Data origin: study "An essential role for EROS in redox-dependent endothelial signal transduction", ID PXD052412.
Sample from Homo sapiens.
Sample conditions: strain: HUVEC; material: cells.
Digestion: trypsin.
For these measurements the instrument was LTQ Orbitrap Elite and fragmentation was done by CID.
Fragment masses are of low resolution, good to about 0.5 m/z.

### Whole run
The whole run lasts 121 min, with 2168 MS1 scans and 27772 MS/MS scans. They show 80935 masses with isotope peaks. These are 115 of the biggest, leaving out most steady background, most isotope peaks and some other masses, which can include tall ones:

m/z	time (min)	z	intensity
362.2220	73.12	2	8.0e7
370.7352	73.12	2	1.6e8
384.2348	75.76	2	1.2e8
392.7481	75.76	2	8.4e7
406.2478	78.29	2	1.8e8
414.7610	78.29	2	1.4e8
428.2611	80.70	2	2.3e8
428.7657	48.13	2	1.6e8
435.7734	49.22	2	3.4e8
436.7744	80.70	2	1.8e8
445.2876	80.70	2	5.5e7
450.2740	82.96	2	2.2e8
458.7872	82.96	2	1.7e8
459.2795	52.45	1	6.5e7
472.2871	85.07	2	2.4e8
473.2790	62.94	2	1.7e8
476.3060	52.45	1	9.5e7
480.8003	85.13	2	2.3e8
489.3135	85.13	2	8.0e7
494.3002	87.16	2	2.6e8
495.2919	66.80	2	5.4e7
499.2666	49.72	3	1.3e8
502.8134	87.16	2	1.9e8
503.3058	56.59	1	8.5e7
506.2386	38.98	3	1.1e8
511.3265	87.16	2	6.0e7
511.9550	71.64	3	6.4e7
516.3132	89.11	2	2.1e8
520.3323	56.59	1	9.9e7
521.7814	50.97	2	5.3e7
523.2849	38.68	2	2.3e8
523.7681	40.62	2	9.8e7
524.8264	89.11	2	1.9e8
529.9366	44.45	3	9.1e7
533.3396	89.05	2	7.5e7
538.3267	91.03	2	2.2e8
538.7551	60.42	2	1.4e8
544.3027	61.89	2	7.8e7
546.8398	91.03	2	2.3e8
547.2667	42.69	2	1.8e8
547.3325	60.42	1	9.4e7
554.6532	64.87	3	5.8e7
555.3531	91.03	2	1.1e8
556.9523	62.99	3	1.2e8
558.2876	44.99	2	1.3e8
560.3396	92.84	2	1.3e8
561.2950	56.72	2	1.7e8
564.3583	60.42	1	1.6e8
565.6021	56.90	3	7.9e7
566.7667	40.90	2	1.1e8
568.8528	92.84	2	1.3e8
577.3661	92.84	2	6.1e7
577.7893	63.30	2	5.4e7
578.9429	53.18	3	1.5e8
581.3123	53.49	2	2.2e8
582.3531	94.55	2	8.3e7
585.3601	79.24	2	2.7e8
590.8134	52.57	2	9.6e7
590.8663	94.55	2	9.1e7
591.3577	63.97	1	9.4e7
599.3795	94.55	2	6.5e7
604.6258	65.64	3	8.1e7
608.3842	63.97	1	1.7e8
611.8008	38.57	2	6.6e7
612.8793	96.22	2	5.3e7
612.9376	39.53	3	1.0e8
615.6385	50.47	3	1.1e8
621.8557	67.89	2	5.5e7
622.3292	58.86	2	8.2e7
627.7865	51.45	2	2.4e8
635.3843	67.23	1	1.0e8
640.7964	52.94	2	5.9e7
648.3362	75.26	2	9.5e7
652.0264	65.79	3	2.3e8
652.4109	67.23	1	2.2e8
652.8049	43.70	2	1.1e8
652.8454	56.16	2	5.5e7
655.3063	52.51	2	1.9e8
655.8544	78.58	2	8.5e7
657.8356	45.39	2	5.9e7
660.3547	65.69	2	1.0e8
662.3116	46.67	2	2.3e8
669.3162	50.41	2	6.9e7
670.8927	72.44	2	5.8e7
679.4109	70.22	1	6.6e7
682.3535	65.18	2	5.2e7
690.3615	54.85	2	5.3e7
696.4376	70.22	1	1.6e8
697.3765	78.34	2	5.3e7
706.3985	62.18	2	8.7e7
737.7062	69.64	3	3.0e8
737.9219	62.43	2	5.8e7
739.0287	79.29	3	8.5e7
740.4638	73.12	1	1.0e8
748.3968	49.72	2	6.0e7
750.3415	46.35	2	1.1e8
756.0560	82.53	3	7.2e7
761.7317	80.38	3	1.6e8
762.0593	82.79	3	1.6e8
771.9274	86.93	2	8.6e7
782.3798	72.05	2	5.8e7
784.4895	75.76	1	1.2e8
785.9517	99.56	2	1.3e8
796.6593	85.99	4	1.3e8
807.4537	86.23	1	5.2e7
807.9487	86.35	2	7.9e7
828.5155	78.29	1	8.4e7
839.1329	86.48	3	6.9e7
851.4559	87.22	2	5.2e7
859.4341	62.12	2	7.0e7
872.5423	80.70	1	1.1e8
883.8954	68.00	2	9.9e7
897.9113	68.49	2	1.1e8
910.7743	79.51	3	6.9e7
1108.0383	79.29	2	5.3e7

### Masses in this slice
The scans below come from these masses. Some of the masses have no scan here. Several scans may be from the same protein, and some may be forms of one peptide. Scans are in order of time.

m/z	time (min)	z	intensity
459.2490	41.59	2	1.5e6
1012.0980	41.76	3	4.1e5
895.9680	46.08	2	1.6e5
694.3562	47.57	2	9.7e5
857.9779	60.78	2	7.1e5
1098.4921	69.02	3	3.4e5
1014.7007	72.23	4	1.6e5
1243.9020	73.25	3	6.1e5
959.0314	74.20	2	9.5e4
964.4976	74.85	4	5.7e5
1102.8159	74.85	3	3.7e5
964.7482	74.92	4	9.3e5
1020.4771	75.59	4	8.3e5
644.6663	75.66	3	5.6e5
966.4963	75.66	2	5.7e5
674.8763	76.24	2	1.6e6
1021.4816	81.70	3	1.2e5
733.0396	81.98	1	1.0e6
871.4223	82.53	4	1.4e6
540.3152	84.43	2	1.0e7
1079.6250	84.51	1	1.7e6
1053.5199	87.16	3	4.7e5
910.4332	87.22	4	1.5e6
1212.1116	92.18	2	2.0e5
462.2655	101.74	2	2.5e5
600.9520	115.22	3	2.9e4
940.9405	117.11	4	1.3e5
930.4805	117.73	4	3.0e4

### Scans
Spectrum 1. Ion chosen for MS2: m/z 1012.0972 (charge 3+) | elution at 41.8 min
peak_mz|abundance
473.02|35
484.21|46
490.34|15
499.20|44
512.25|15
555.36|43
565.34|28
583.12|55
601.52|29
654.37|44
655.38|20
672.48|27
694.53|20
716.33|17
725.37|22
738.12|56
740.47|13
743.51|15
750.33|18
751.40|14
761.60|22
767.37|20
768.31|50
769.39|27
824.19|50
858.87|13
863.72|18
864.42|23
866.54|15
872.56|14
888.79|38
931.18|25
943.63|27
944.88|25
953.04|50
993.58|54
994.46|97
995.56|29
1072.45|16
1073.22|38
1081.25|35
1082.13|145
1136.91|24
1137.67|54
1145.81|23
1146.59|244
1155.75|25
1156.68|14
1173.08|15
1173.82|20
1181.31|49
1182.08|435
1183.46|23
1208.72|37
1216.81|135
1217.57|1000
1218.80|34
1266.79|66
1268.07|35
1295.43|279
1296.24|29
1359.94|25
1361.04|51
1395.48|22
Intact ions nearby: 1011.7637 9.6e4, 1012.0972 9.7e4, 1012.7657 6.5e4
Candidates, best first: {"EDAEGVAAEEEQEGDSGEQ(deam)ETGATDARPR": 0.60, "EDAEGVAAEEEQ(deam)EGDSGEQETGATDARPR": 0.20, "other": 0.20}
Protein: DnaJ homolog subfamily C member 1 (DNAJC1, Q96KC8), if the peptide is right
Labelled peaks for the leading candidate:
* 1217.57 = y23^2+
* 1182.08 = y22^2+
* 1295.43 = y25^2+ or b26-18^2+
* 1146.59 = y21^2+
* 1082.13 = y20^2+
* 953.04 = y18^2+
* 484.21 = b5-18
* 654.37 = b7-18
* 499.20 = y4
* 888.79 = y17^2+
* 672.48 = b7
* 725.37 = b8-18
* 655.38 = b7-18 13C

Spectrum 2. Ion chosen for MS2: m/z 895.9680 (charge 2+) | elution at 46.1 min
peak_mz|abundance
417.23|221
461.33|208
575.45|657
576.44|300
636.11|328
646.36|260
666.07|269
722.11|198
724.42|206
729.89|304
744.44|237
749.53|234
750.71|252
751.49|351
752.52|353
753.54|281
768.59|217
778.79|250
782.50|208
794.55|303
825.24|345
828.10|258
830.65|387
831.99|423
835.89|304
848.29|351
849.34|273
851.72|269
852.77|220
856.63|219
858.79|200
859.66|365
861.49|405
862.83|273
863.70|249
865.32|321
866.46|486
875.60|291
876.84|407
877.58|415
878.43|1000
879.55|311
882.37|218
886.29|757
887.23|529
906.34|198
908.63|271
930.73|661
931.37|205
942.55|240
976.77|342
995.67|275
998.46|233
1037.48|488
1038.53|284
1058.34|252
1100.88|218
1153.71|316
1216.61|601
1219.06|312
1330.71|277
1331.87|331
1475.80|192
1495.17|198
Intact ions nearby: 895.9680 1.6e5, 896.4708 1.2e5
Candidates, best first: {"KSTGSPTQETQAPFIAK": 0.90}
Protein: a variant or close relative of Zinc finger protein 185 (ZNF185, O15231)
Labelled peaks:
* 575.45 = y5
* 1216.61 = b12
* 831.99 = y16^2+
* 576.44 = y5 13C
* 875.60 = y8
* 1330.71 = y12
* 666.07 = y12^2+
* 646.36 = y6
* 461.33 = b5

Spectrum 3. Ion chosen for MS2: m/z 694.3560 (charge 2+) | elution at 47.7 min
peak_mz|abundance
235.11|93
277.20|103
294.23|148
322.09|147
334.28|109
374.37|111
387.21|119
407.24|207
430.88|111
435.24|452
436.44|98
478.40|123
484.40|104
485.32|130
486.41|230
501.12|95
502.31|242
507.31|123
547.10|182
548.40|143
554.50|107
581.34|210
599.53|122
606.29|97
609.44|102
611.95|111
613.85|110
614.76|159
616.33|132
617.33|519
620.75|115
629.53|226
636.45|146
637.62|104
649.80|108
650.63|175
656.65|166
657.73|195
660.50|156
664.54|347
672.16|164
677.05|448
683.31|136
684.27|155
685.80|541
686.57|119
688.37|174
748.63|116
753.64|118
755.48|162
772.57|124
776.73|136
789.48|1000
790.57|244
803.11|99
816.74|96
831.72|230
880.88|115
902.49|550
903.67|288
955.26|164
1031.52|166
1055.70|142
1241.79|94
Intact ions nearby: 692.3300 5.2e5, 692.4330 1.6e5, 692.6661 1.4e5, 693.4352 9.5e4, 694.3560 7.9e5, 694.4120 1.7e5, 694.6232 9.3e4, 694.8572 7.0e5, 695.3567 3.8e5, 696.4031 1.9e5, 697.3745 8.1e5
Candidates, best first: {"VGAEELTADQNLK": 0.99}
Protein: Ribosomal RNA processing protein 1 homolog A (RRP1, P56182)
Labelled peaks:
* 789.48 = y7
* 902.49 = y8
* 685.80 = precursor-18^2+
* 617.33 = y5
* 903.67 = y8 13C
* 790.57 = y7 13C
* 502.31 = y4
* 581.34 = b6-18
* 688.37 = y6
* 1031.52 = y9
* 616.33 = y11^2+
* 485.32 = y4-17
* 374.37 = y3

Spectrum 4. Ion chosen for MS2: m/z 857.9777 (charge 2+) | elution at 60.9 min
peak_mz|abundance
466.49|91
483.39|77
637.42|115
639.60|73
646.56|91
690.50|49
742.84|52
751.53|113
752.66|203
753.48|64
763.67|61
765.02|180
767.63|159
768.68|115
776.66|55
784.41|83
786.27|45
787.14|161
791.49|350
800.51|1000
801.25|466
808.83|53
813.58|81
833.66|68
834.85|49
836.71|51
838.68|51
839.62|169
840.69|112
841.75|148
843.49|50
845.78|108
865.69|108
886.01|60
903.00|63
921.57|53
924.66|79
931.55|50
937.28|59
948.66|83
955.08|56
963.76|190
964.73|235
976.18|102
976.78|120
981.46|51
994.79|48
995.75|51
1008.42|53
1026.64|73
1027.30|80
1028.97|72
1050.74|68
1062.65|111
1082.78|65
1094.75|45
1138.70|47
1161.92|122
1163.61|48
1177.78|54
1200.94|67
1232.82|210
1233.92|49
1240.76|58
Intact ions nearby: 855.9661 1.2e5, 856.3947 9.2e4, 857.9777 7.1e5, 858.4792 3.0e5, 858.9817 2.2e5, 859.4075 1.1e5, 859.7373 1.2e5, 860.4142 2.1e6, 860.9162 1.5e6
Candidates, best first: {"KPAAGLSAAPVPTAPAAGAP": 0.85, "other": 0.15}
Protein: Reticulon-4 (RTN4, Q9NQC3)
Labelled peaks:
* 800.51 = b19^2+
* 1232.82 = b14
* 752.66 = y9
* 963.76 = b11
* 767.63 = b9
* 1161.92 = b13
* 637.42 = y8-18
* 948.66 = y11
* 483.39 = y6
* 833.66 = y10-18
* 753.48 = y9 13C
* 1177.78 = y14
* 836.71 = a10
* 1233.92 = b14 13C

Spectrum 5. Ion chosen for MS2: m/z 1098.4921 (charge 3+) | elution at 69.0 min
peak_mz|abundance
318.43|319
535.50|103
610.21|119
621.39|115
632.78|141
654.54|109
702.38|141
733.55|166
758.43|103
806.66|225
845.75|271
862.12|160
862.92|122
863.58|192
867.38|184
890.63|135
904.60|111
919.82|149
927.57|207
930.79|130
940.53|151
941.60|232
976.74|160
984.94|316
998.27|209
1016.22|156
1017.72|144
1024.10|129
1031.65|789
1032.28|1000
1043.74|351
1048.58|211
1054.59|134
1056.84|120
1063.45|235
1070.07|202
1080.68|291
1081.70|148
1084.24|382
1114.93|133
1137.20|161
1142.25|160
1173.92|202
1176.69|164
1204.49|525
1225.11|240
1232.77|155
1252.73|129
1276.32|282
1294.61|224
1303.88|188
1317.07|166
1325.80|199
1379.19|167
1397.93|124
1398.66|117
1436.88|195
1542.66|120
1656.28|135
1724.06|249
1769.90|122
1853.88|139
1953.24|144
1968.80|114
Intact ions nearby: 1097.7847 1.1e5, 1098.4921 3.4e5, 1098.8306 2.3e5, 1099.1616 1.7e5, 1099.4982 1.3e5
Candidates, best first: {"AEPEAGEEQAGDDR(cit)DSGGPVLQFDYEAVANR": 0.25, "AEPEAGEEQAGDDRDSGGPVLQFDYEAVANR as its M+1 isotope": 0.05, "AEPEAGEEQ(deam)AGDDRDSGGPVLQFDYEAVANR": 0.05, "QHEEPESFFTWFTDHSDAGADELEEVIK": 0.05, "other": 0.60}
Protein: Ribosomal RNA processing protein 1 homolog A (RRP1, P56182), if the peptide is right
Labelled peaks for the leading candidate:
* 1032.28 = y29^3+
* 1084.24 = y9
* 984.94 = b20^2+
* 941.60 = b9
* 998.27 = y18^2+
* 1325.80 = y11
* 862.12 = y16^2+
* 919.82 = y17^2+
* 1398.66 = y26^2+
* 1968.80 = b20
* 535.50 = b11^2+

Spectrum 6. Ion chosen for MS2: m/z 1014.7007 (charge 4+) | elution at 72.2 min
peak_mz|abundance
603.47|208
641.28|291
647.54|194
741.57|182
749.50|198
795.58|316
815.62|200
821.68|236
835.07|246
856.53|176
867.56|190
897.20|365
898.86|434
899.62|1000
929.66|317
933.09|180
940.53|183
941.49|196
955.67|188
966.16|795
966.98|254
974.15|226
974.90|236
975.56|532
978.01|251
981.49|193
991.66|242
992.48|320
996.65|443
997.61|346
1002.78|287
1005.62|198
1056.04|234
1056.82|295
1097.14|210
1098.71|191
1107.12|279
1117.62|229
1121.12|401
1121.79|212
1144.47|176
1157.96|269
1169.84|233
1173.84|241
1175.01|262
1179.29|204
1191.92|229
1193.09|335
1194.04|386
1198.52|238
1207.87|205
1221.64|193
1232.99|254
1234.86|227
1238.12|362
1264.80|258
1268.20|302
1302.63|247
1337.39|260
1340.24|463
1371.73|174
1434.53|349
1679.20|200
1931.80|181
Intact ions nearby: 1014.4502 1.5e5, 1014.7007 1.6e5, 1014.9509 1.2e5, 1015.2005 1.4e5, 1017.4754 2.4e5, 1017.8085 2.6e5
Candidates, best first: {"EREPEPEPVEANSEESDSVFSENTEDLQEQFTTQK as its M+1 isotope": 0.55, "other": 0.45}
Protein: Transport and Golgi organization protein 1 homolog (MIA3, Q5JRA6), if the peptide is right
Labelled peaks:
* 899.62 = y15^2+
* 992.48 = y8-17
* 641.28 = b5
* 1056.04 = b19^2+
* 867.56 = b7

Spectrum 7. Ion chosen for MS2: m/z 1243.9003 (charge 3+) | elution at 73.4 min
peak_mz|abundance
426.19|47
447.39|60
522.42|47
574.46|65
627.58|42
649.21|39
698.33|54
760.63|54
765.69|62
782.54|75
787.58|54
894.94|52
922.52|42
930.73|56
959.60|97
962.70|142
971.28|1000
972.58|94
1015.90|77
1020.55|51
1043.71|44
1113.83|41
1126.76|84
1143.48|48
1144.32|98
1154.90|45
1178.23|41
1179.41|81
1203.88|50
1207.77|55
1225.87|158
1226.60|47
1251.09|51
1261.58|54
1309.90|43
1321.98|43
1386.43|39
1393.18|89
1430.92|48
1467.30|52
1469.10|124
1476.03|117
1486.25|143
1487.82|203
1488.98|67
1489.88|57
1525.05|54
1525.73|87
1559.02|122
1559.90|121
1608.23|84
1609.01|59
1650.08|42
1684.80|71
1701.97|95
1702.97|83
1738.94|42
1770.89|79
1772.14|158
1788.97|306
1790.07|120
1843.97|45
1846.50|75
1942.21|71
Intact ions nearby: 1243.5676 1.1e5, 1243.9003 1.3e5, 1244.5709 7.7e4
Candidates, best first: {"WEDTVEKDQELAQESPPGMAGVENEDEAELNLR as its M+1 isotope": 0.80, "WEDTVEKDQELAQESPPGMAGVEN(deam)EDEAELNLR": 0.05, "other": 0.15}
Protein: Nestin (NES, P48681)
Labelled peaks for the leading candidate:
* 971.28 = y18^2+
* 1788.97 = b15
* 1487.82 = y13
* 1772.14 = y32^2+
* 1559.02 = y14
* 1559.90 = y14 13C
* 1790.07 = b15 13C
* 959.60 = y8
* 1701.97 = b14
* 1702.97 = b14 13C
* 1770.89 = b15-18
* 1684.80 = b14-17
* 1488.98 = y13 13C
* 1020.55 = b18^2+
* 1430.92 = y12
* 1843.97 = y17
* 922.52 = y17^2+
* 627.58 = y5-17
* 1650.08 = y30^2+

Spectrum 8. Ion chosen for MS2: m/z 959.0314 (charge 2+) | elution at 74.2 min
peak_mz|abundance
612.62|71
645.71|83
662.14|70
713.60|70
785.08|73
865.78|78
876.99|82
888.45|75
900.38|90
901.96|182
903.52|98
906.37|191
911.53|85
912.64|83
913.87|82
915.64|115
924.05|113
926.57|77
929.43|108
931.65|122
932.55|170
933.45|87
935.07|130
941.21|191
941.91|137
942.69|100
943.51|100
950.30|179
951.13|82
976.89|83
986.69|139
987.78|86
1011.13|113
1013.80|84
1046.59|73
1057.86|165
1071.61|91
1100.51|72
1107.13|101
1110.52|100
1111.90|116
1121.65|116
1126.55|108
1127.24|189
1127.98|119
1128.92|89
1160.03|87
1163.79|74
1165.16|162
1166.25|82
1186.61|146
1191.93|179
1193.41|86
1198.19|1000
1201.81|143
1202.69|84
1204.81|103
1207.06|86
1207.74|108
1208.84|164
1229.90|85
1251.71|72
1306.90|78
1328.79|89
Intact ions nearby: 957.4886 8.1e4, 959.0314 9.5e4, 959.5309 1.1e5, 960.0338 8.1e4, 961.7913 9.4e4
Candidates, best first: {"KPGMVVTFAPVNVTTEVK": 0.40, "other": 0.60}
Protein: Elongation factor 1-alpha 1 (EEF1A1, P68104) (or a close relative), if the peptide is right
Labelled peaks:
* 950.30 = precursor-18^2+
* 1057.86 = y10
* 986.69 = y9
* 931.65 = b9
* 1204.81 = y11
* 987.78 = y9 13C
* 612.62 = b6
* 713.60 = b7

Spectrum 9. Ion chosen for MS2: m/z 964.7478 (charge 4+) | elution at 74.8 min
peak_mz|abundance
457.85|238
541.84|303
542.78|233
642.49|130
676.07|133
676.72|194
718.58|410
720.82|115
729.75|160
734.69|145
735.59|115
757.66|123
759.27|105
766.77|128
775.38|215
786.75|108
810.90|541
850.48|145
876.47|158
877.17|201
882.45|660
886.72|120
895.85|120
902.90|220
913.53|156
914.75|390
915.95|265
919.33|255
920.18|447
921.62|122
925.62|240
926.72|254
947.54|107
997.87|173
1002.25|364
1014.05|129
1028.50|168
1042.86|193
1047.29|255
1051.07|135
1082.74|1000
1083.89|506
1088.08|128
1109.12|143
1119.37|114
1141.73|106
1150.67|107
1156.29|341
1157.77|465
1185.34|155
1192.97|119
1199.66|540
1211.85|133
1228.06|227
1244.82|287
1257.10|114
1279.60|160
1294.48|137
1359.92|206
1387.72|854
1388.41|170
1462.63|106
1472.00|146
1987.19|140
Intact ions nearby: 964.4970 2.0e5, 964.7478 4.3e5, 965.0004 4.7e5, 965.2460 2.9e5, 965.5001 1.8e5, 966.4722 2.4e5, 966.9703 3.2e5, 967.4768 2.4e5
Candidates, best first: {"RVEIQ(deam)MPKPAEAPTAPSPAQTLENSEPAPVSQLQSR": 0.40, "RVEIQMPKPAEAPTAPSPAQ(deam)TLENSEPAPVSQLQSR": 0.05, "RVEIQMPKPAEAPTAPSPAQTLENSEPAPVSQLQSR as its M+1 isotope": 0.05, "other": 0.50}
Protein: Septin-9 (SEPTIN9, Q9UHD8), if the peptide is right
Labelled peaks for the leading candidate:
* 1082.74 = y10
* 1387.72 = b26^2+
* 810.90 = b15^2+
* 1083.89 = y10 13C
* 718.58 = y6
* 914.75 = y8
* 541.84 = y10^2+
* 915.95 = y8 13C
* 1047.29 = b30^3+
* 457.85 = y8^2+
* 676.72 = b12^2+
* 1472.00 = b28^2+
* 1051.07 = b20^2+
* 1211.85 = y11
* 1014.05 = b29^3+

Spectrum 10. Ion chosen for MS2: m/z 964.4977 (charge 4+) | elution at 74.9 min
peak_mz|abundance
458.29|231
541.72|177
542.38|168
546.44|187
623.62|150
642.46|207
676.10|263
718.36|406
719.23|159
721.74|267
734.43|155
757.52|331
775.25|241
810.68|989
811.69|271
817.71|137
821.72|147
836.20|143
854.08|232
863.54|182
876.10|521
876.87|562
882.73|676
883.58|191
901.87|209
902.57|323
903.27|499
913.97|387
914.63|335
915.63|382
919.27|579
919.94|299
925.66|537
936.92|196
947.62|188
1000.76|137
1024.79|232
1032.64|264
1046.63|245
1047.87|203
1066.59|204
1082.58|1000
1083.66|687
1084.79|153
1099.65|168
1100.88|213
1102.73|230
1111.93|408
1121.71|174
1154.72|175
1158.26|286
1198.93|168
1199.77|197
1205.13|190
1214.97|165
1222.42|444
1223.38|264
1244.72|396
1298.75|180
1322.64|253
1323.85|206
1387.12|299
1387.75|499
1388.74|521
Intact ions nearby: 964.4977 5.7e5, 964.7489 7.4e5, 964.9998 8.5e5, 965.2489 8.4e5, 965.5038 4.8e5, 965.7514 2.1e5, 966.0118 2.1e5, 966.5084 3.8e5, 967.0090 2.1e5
Candidates, best first: {"RVEIQMPKPAEAPTAPSPAQTLENSEPAPVSQLQSR": 0.90}
Protein: Septin-9 (SEPTIN9, Q9UHD8)
Labelled peaks:
* 1082.58 = y10
* 810.68 = b15^2+
* 1083.66 = y10 13C
* 1388.74 = y27^2+
* 1222.42 = b23^2+
* 718.36 = y6
* 914.63 = y8
* 757.52 = b6
* 902.57 = b17^2+
* 1387.12 = b26^2+
* 676.10 = b12^2+
* 775.25 = b14^2+
* 1298.75 = y12
* 1198.93 = b34^3+
* 719.23 = y6 13C
* 817.71 = y7

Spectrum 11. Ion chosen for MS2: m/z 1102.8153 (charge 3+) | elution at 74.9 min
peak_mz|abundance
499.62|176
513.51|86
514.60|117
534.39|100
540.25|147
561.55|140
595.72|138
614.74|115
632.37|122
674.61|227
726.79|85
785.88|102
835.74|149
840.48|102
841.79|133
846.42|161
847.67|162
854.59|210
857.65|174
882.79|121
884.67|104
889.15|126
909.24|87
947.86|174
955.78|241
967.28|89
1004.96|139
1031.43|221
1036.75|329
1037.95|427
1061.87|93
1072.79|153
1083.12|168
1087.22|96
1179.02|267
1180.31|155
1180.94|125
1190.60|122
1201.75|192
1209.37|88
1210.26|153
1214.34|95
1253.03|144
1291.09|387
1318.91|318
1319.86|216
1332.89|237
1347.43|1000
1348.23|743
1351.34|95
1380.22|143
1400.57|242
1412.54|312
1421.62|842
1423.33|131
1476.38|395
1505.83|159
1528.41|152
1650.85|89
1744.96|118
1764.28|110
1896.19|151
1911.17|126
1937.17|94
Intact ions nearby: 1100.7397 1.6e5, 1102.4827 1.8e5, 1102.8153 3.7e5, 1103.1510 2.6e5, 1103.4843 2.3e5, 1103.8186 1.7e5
Candidates, best first: {"YSSQFGGGSQYAYFHEEDESSFQLVDTAR as its M+1 isotope": 0.50, "YSSQFGGGSQYAYFHEEDESSFQ(deam)LVDTAR": 0.25, "other": 0.25}
Protein: Eukaryotic translation initiation factor 3 subunit D (EIF3D, O15371), if the peptide is right
Labelled peaks for the leading candidate:
* 1347.43 = y24^2+
* 1036.75 = y9 or y17^2+
* 1318.91 = y23^2+
* 1179.02 = b21^2+
* 955.78 = y16^2+
* 674.61 = y6
* 1083.12 = b19-18^2+
* 1072.79 = y18^2+
* 1528.41 = y27^2+
* 561.55 = y5

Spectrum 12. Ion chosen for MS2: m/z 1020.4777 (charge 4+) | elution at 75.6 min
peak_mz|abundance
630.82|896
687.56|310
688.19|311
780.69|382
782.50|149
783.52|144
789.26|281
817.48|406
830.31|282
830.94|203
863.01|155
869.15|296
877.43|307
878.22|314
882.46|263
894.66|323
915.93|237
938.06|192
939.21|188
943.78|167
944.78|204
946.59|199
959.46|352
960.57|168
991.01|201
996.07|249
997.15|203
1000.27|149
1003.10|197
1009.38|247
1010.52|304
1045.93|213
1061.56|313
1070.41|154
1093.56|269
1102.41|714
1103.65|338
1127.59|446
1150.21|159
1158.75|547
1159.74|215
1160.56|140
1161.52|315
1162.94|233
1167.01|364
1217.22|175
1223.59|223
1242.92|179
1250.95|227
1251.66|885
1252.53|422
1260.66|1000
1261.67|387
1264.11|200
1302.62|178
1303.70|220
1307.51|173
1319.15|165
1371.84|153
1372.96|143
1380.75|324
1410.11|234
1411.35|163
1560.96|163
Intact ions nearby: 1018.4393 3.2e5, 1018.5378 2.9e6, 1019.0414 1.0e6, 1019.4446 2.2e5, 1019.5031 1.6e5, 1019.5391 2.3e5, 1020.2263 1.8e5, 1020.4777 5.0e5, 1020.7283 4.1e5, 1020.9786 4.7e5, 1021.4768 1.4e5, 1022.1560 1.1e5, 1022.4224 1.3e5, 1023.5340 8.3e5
Candidates, best first: {"EQDGFTGKEEVVEQGELNATEEVWIPGEGHPESPEPK as its M+1 isotope": 0.50, "EQDGFTGKEEVVEQGELN(deam)ATEEVWIPGEGHPESPEPK": 0.15, "EQDGFTGKEEVVEQ(deam)GELNATEEVWIPGEGHPESPEPK": 0.10, "EQ(deam)DGFTGKEEVVEQGELNATEEVWIPGEGHPESPEPK": 0.05, "other": 0.20}
Protein: Nestin (NES, P48681), if the peptide is right
Labelled peaks for the leading candidate:
* 1260.66 = y12
* 630.82 = y12^2+
* 1251.66 = y23^2+
* 1102.41 = y20^2+
* 1158.75 = y21^2+
* 817.48 = b15^2+
* 1261.67 = y12 13C
* 894.66 = y16^2+
* 687.56 = y13^2+
* 877.43 = y24^3+
* 1009.38 = y18^2+
* 1410.11 = b25^2+
* 1302.62 = b12-17
* 1217.22 = y33^3+

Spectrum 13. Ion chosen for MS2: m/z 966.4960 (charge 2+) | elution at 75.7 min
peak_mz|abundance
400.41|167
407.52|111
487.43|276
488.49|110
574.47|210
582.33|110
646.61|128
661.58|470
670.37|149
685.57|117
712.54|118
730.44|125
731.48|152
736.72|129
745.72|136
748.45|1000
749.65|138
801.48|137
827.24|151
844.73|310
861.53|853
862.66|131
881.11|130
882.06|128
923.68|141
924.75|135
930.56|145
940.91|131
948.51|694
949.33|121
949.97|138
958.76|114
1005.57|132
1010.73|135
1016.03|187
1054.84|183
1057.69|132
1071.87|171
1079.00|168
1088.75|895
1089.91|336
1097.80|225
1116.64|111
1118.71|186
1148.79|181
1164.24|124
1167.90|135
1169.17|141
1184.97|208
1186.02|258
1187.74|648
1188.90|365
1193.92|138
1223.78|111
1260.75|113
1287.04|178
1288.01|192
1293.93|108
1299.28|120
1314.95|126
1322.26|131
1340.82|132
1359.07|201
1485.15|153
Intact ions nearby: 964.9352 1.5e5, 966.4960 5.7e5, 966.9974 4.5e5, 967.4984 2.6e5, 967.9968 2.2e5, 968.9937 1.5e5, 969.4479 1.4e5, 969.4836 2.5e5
Candidates, best first: {"MISNEAVVNILSSSSPQR": 0.99}
Protein: Endoglin (ENG, P17813)
Labelled peaks:
* 748.45 = y7
* 1088.75 = y10
* 861.53 = y8
* 1187.74 = y11
* 661.58 = y6
* 1188.90 = y11 13C
* 1089.91 = y10 13C
* 844.73 = b8 or y16^2+
* 487.43 = y4
* 574.47 = y5
* 1184.97 = b11
* 1287.04 = y12
* 1071.87 = b10
* 400.41 = y3
* 731.48 = y7-17
* 749.65 = y7 13C
* 745.72 = b7
* 1340.82 = b13-18 or y13-17
* 862.66 = y8 13C
* 646.61 = b6
* 730.44 = y7-18
* 958.76 = b9
* 488.49 = y4 13C

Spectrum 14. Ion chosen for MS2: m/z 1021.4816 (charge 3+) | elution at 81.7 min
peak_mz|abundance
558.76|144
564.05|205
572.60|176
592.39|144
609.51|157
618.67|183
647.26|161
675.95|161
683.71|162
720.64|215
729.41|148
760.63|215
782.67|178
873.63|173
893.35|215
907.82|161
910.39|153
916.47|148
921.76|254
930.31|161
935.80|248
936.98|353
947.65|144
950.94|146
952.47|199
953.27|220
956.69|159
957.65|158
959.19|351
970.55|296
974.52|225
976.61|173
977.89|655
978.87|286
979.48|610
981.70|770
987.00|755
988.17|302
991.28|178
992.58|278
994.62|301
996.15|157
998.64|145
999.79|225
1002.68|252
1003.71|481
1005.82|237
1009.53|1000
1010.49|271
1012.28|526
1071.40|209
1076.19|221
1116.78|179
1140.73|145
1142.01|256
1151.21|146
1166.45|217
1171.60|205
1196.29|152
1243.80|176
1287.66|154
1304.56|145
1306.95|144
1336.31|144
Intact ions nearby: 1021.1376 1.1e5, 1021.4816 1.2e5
Candidates, best first: {"DTSQGDTIVSTAHMSVTGEQLGMSSPRGGR": 0.60, "other": 0.40}
Protein: 1-phosphatidylinositol 4,5-bisphosphate phosphodiesterase eta-1 (PLCH1, Q4KWH8), if the peptide is right
Labelled peaks:
* 979.48 = y19^2+
* 959.19 = b19^2+
* 1287.66 = y25^2+

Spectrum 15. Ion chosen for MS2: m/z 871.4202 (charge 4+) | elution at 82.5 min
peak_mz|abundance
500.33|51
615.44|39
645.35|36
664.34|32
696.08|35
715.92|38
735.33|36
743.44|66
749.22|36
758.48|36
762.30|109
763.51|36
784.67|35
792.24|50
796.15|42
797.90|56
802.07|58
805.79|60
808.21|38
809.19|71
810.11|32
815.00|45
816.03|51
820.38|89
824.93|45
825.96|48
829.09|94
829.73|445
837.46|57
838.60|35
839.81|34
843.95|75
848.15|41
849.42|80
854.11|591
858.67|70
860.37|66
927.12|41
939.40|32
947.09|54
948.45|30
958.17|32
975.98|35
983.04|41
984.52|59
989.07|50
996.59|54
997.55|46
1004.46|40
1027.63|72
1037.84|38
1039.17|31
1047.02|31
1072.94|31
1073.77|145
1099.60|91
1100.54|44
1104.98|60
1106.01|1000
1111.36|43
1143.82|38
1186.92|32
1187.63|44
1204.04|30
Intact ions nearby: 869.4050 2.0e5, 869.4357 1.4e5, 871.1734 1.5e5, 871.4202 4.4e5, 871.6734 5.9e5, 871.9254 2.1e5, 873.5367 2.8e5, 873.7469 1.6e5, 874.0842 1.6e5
Candidates, best first: {"APPHELTEEEKQQILHSEEFLSFFDHSTR as its M+1 isotope": 0.75, "APPHELTEEEKQ(deam)QILHSEEFLSFFDHSTR": 0.10, "other": 0.15}
Protein: Cytoplasmic dynein 1 intermediate chain 2 (DYNC1I2, Q13409)
Labelled peaks for the leading candidate:
* 829.73 = b21^3+
* 762.30 = y6
* 1099.60 = y27-18^3+ or y27-17^3+
* 996.59 = y8
* 500.33 = y4
* 1004.46 = b9
* 615.44 = y5
* 645.35 = b6

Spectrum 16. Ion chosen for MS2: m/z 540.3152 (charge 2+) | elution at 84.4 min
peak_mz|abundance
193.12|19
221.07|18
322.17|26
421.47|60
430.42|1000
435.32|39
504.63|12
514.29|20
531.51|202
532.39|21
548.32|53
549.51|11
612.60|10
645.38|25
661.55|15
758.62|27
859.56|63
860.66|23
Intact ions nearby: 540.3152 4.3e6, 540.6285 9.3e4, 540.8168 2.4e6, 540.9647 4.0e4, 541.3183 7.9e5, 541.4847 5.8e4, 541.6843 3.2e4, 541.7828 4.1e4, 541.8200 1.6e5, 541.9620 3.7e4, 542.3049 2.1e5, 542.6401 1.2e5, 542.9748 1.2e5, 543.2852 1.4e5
Candidates, best first: {"GYPTLLLFR": 0.99}
Protein: Thioredoxin domain-containing protein 5 (TXNDC5, Q8NBS9)
Labelled peaks:
* 430.42 = y7^2+
* 531.51 = precursor-18^2+
* 859.56 = y7
* 421.47 = y7-18^2+
* 548.32 = y4
* 435.32 = y3
* 758.62 = b7
* 322.17 = y2
* 645.38 = b6
* 860.66 = y7 13C
* 514.29 = b5-18
* 193.12 = a2
* 221.07 = b2
* 549.51 = y4 13C

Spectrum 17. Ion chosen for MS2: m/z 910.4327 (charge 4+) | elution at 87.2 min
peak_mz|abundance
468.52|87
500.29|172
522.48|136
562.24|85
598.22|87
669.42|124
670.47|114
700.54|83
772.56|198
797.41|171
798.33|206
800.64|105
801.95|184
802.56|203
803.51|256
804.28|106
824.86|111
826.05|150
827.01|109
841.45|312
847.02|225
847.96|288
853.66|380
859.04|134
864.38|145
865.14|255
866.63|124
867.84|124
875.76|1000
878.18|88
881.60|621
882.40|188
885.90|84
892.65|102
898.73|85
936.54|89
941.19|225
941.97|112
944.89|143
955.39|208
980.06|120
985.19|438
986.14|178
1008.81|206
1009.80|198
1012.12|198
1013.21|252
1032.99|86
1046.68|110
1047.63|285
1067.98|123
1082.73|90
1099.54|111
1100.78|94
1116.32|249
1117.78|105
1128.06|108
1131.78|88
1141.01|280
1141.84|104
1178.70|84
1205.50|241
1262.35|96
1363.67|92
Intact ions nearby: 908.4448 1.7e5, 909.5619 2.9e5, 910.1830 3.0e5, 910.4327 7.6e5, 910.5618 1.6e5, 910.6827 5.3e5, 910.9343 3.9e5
Candidates, best first: {"QEELDAMTQALQEQDSAFGAVHAQMHAAVGQLGR as its M+1 isotope": 0.60, "QEELDAMTQALQEQDSAFGAVHAQMHAAVGQ(deam)LGR": 0.15, "QEELDAMTQALQEQDSAFGAVHAQ(deam)MHAAVGQLGR": 0.05, "other": 0.20}
Protein: Protein PML (PML, P29590), if the peptide is right
Labelled peaks for the leading candidate:
* 875.76 = y17^2+
* 985.19 = y28^3+
* 841.45 = y24^3+
* 1012.12 = y20^2+
* 500.29 = b4
* 944.89 = b17^2+
* 1099.54 = b10-18
* 1082.73 = b20^2+
* 598.22 = b5-17
* 700.54 = y7

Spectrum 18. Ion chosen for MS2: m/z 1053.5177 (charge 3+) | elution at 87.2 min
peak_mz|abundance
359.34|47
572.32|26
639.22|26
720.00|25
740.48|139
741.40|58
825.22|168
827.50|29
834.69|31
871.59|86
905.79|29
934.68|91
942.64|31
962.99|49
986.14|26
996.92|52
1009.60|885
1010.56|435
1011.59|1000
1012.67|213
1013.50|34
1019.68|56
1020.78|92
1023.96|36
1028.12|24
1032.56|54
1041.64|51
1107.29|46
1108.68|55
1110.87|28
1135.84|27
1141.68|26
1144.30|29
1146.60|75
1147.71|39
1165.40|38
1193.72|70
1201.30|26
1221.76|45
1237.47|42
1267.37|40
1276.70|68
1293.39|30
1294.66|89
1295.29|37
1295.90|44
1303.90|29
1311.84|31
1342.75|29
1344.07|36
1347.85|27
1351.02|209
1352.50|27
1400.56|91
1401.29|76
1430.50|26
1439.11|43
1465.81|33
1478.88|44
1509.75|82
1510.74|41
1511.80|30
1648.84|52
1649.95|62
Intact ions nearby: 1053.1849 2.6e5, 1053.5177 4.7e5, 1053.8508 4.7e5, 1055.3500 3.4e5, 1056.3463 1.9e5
Candidates, best first: not identified

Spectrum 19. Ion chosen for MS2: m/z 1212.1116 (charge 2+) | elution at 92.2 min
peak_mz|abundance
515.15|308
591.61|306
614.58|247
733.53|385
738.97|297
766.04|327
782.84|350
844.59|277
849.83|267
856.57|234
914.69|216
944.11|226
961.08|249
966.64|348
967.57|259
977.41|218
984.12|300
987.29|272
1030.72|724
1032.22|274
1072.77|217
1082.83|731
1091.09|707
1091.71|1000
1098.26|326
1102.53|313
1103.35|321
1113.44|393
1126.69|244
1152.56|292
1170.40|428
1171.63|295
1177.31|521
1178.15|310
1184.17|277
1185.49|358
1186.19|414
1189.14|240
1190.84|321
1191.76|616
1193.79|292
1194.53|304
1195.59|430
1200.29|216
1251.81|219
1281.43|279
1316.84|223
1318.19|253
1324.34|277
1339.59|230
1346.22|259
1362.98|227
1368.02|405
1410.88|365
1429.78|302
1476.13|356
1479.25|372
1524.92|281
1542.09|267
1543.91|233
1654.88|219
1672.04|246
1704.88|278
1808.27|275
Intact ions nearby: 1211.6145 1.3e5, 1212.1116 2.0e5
Candidates, best first: none found

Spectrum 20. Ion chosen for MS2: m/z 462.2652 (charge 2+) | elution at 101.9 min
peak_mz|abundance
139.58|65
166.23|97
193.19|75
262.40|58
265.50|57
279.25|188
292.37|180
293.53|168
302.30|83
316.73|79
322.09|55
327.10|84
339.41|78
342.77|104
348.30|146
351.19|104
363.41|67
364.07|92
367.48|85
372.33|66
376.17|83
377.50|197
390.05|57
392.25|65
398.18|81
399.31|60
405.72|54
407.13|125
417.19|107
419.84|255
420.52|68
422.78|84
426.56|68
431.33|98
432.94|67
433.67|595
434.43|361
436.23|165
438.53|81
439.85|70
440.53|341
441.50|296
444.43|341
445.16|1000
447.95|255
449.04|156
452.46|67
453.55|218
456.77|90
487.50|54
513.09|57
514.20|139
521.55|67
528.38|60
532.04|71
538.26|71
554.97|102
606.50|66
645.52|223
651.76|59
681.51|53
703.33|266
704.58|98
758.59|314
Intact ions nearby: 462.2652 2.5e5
Relative to scan 16, this peptide measures about 156.10 Da lighter. Recurring here: that scan's b6 and b7. Shifted by that mass: that scan's y2 to 166.23 (y1 here), y3 to 279.25 (y2 here), y4 to 392.25 (y3 here), y7 to 703.33 (y6 here).
Candidates, best first: {"GYPTLLLF": 0.65, "other": 0.35}
Protein: Thioredoxin domain-containing protein 5 (TXNDC5, Q8NBS9), if the peptide is right
Labelled peaks:
* 758.59 = b7
* 703.33 = y6
* 645.52 = b6
* 453.55 = precursor-18^2+
* 279.25 = y2
* 166.23 = y1
* 193.19 = a2
* 606.50 = y5
* 392.25 = y3

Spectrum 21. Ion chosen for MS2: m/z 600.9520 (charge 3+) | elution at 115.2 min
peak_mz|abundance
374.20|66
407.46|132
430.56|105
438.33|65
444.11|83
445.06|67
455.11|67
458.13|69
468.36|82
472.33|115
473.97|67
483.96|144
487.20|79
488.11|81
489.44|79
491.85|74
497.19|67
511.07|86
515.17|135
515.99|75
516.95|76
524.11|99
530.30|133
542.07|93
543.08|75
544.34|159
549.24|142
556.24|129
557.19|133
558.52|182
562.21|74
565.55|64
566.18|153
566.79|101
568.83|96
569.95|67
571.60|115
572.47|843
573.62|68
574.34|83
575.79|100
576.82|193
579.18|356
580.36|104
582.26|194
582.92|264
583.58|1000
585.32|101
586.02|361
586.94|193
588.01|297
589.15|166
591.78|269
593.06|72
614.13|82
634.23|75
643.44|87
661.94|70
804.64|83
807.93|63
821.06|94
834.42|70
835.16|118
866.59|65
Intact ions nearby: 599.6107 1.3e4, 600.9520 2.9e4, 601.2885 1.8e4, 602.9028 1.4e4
Candidates, best first: {"AAGWMAMFMGLNLMTR": 0.90}
Protein: Transmembrane protein 43 (TMEM43, Q9BTV4)
Labelled peaks:
* 542.07 = y9^2+
* 468.36 = y8^2+

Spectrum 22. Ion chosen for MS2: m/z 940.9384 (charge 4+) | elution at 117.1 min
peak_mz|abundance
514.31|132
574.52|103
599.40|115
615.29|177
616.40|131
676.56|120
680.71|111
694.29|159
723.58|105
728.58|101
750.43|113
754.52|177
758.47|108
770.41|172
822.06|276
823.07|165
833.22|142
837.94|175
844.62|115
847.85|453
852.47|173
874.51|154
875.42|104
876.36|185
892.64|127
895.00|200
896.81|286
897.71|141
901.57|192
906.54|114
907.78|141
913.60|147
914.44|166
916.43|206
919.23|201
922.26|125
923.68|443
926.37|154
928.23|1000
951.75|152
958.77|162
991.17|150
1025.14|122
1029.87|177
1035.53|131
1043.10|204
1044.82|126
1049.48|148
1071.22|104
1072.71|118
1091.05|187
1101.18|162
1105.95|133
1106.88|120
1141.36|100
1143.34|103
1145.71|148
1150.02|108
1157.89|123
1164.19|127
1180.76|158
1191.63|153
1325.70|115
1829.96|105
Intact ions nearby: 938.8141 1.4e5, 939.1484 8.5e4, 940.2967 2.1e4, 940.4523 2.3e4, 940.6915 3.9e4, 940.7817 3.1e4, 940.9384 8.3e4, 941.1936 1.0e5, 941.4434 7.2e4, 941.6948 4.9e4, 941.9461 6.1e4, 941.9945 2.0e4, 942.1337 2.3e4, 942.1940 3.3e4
Candidates, best first: {"GTPPDMPVFTEQMQIQQEQLDSVMDWLTNQPR as its M+1 isotope": 0.25, "GTPPDMPVFTEQ(deam)MQIQQEQLDSVMDWLTNQPR": 0.15, "GTPPDMPVFTEQMQ(deam)IQQEQLDSVMDWLTNQPR": 0.15, "GTPPDMPVFTEQMQIQ(deam)QEQLDSVMDWLTNQPR": 0.15, "other": 0.30}
Protein: BOS complex subunit NCLN (NCLN, Q969V3), if the peptide is right
Labelled peaks for the leading candidate:
* 916.43 = y15^2+
* 615.29 = y5
* 914.44 = y7
* 1101.18 = y18^2+
* 514.31 = y4
* 1044.82 = y17^2+
* 599.40 = b6
* 1150.02 = b20^2+

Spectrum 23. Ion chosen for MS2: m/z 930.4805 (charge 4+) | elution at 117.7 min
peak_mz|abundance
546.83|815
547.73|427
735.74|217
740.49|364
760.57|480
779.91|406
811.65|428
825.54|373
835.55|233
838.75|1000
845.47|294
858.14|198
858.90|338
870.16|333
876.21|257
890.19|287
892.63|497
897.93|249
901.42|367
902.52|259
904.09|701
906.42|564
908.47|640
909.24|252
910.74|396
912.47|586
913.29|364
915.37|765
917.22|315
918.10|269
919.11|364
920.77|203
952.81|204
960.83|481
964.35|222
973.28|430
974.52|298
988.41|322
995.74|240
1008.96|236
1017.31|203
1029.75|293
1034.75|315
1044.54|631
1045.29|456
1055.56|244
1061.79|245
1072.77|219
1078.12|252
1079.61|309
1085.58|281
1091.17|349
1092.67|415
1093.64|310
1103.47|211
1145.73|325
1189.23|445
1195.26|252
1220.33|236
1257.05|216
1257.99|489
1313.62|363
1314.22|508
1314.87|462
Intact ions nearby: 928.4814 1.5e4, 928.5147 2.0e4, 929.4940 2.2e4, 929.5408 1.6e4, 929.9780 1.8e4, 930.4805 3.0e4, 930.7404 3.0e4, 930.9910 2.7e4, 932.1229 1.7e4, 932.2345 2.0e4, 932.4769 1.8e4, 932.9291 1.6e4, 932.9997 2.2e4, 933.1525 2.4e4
Candidates, best first: {"HFYWYLTN(deam)EGIQYLRDYLHLPPEIVPATLR": 0.30, "HFYWYLTNEGIQ(deam)YLRDYLHLPPEIVPATLR": 0.10, "other": 0.60}
Protein: Small ribosomal subunit protein eS10 (RPS10, P46783), if the peptide is right
Labelled peaks for the leading candidate:
* 1314.22 = b20^2+
* 1257.99 = b19^2+
* 1189.23 = b18^2+
* 1092.67 = y10
* 1145.73 = y28^3+
* 1093.64 = y10 13C
* 995.74 = y9

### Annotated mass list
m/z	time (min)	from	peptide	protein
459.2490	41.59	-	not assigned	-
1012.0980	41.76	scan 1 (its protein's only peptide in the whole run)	EDAEGVAAEEEQEGDSGEQ(deam)ETGATDARPR (uncertain)	DNAJC1, if the peptide is right (rests on one peptide)
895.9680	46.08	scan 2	KSTGSPTQETQAPFIAK	a variant or close relative of ZNF185
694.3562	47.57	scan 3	VGAEELTADQNLK	RRP1
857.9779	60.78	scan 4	KPAAGLSAAPVPTAPAAGAP	RTN4
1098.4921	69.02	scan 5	AEPEAGEEQAGDDR(cit)DSGGPVLQFDYEAVANR (only a guess)	RRP1, if the peptide is right
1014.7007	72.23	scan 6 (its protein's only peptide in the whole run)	EREPEPEPVEANSEESDSVFSENTEDLQEQFTTQK as its M+1 isotope (uncertain)	MIA3, if the peptide is right (rests on one peptide)
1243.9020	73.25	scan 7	WEDTVEKDQELAQESPPGMAGVENEDEAELNLR as its M+1 isotope (modification uncertain)	NES
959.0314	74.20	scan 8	KPGMVVTFAPVNVTTEVK (only a guess)	EEF1A1 (or a close relative), if the peptide is right
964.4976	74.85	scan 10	RVEIQMPKPAEAPTAPSPAQTLENSEPAPVSQLQSR	SEPTIN9
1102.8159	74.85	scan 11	YSSQFGGGSQYAYFHEEDESSFQLVDTAR as its M+1 isotope (uncertain)	EIF3D, if the peptide is right
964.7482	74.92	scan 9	RVEIQ(deam)MPKPAEAPTAPSPAQTLENSEPAPVSQLQSR (only a guess)	SEPTIN9, if the peptide is right
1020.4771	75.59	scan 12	EQDGFTGKEEVVEQGELNATEEVWIPGEGHPESPEPK as its M+1 isotope (uncertain)	NES, if the peptide is right
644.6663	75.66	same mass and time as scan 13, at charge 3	MISNEAVVNILSSSSPQR	ENG
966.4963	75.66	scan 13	MISNEAVVNILSSSSPQR	ENG
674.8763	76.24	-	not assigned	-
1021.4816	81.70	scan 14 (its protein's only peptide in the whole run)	DTSQGDTIVSTAHMSVTGEQLGMSSPRGGR (uncertain)	PLCH1, if the peptide is right (rests on one peptide)
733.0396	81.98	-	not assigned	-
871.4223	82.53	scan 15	APPHELTEEEKQQILHSEEFLSFFDHSTR as its M+1 isotope (uncertain)	DYNC1I2
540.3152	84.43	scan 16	GYPTLLLFR	TXNDC5
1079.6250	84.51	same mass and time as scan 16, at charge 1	GYPTLLLFR	TXNDC5
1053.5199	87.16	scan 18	not assigned	-
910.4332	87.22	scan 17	QEELDAMTQALQEQDSAFGAVHAQMHAAVGQLGR as its M+1 isotope (uncertain)	PML, if the peptide is right
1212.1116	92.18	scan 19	not assigned	-
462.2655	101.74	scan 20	GYPTLLLF (uncertain)	TXNDC5, if the peptide is right
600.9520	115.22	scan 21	AAGWMAMFMGLNLMTR	TMEM43
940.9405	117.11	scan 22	GTPPDMPVFTEQMQIQQEQLDSVMDWLTNQPR as its M+1 isotope (only a guess)	NCLN, if the peptide is right
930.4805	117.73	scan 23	HFYWYLTN(deam)EGIQYLRDYLHLPPEIVPATLR (only a guess)	RPS10, if the peptide is right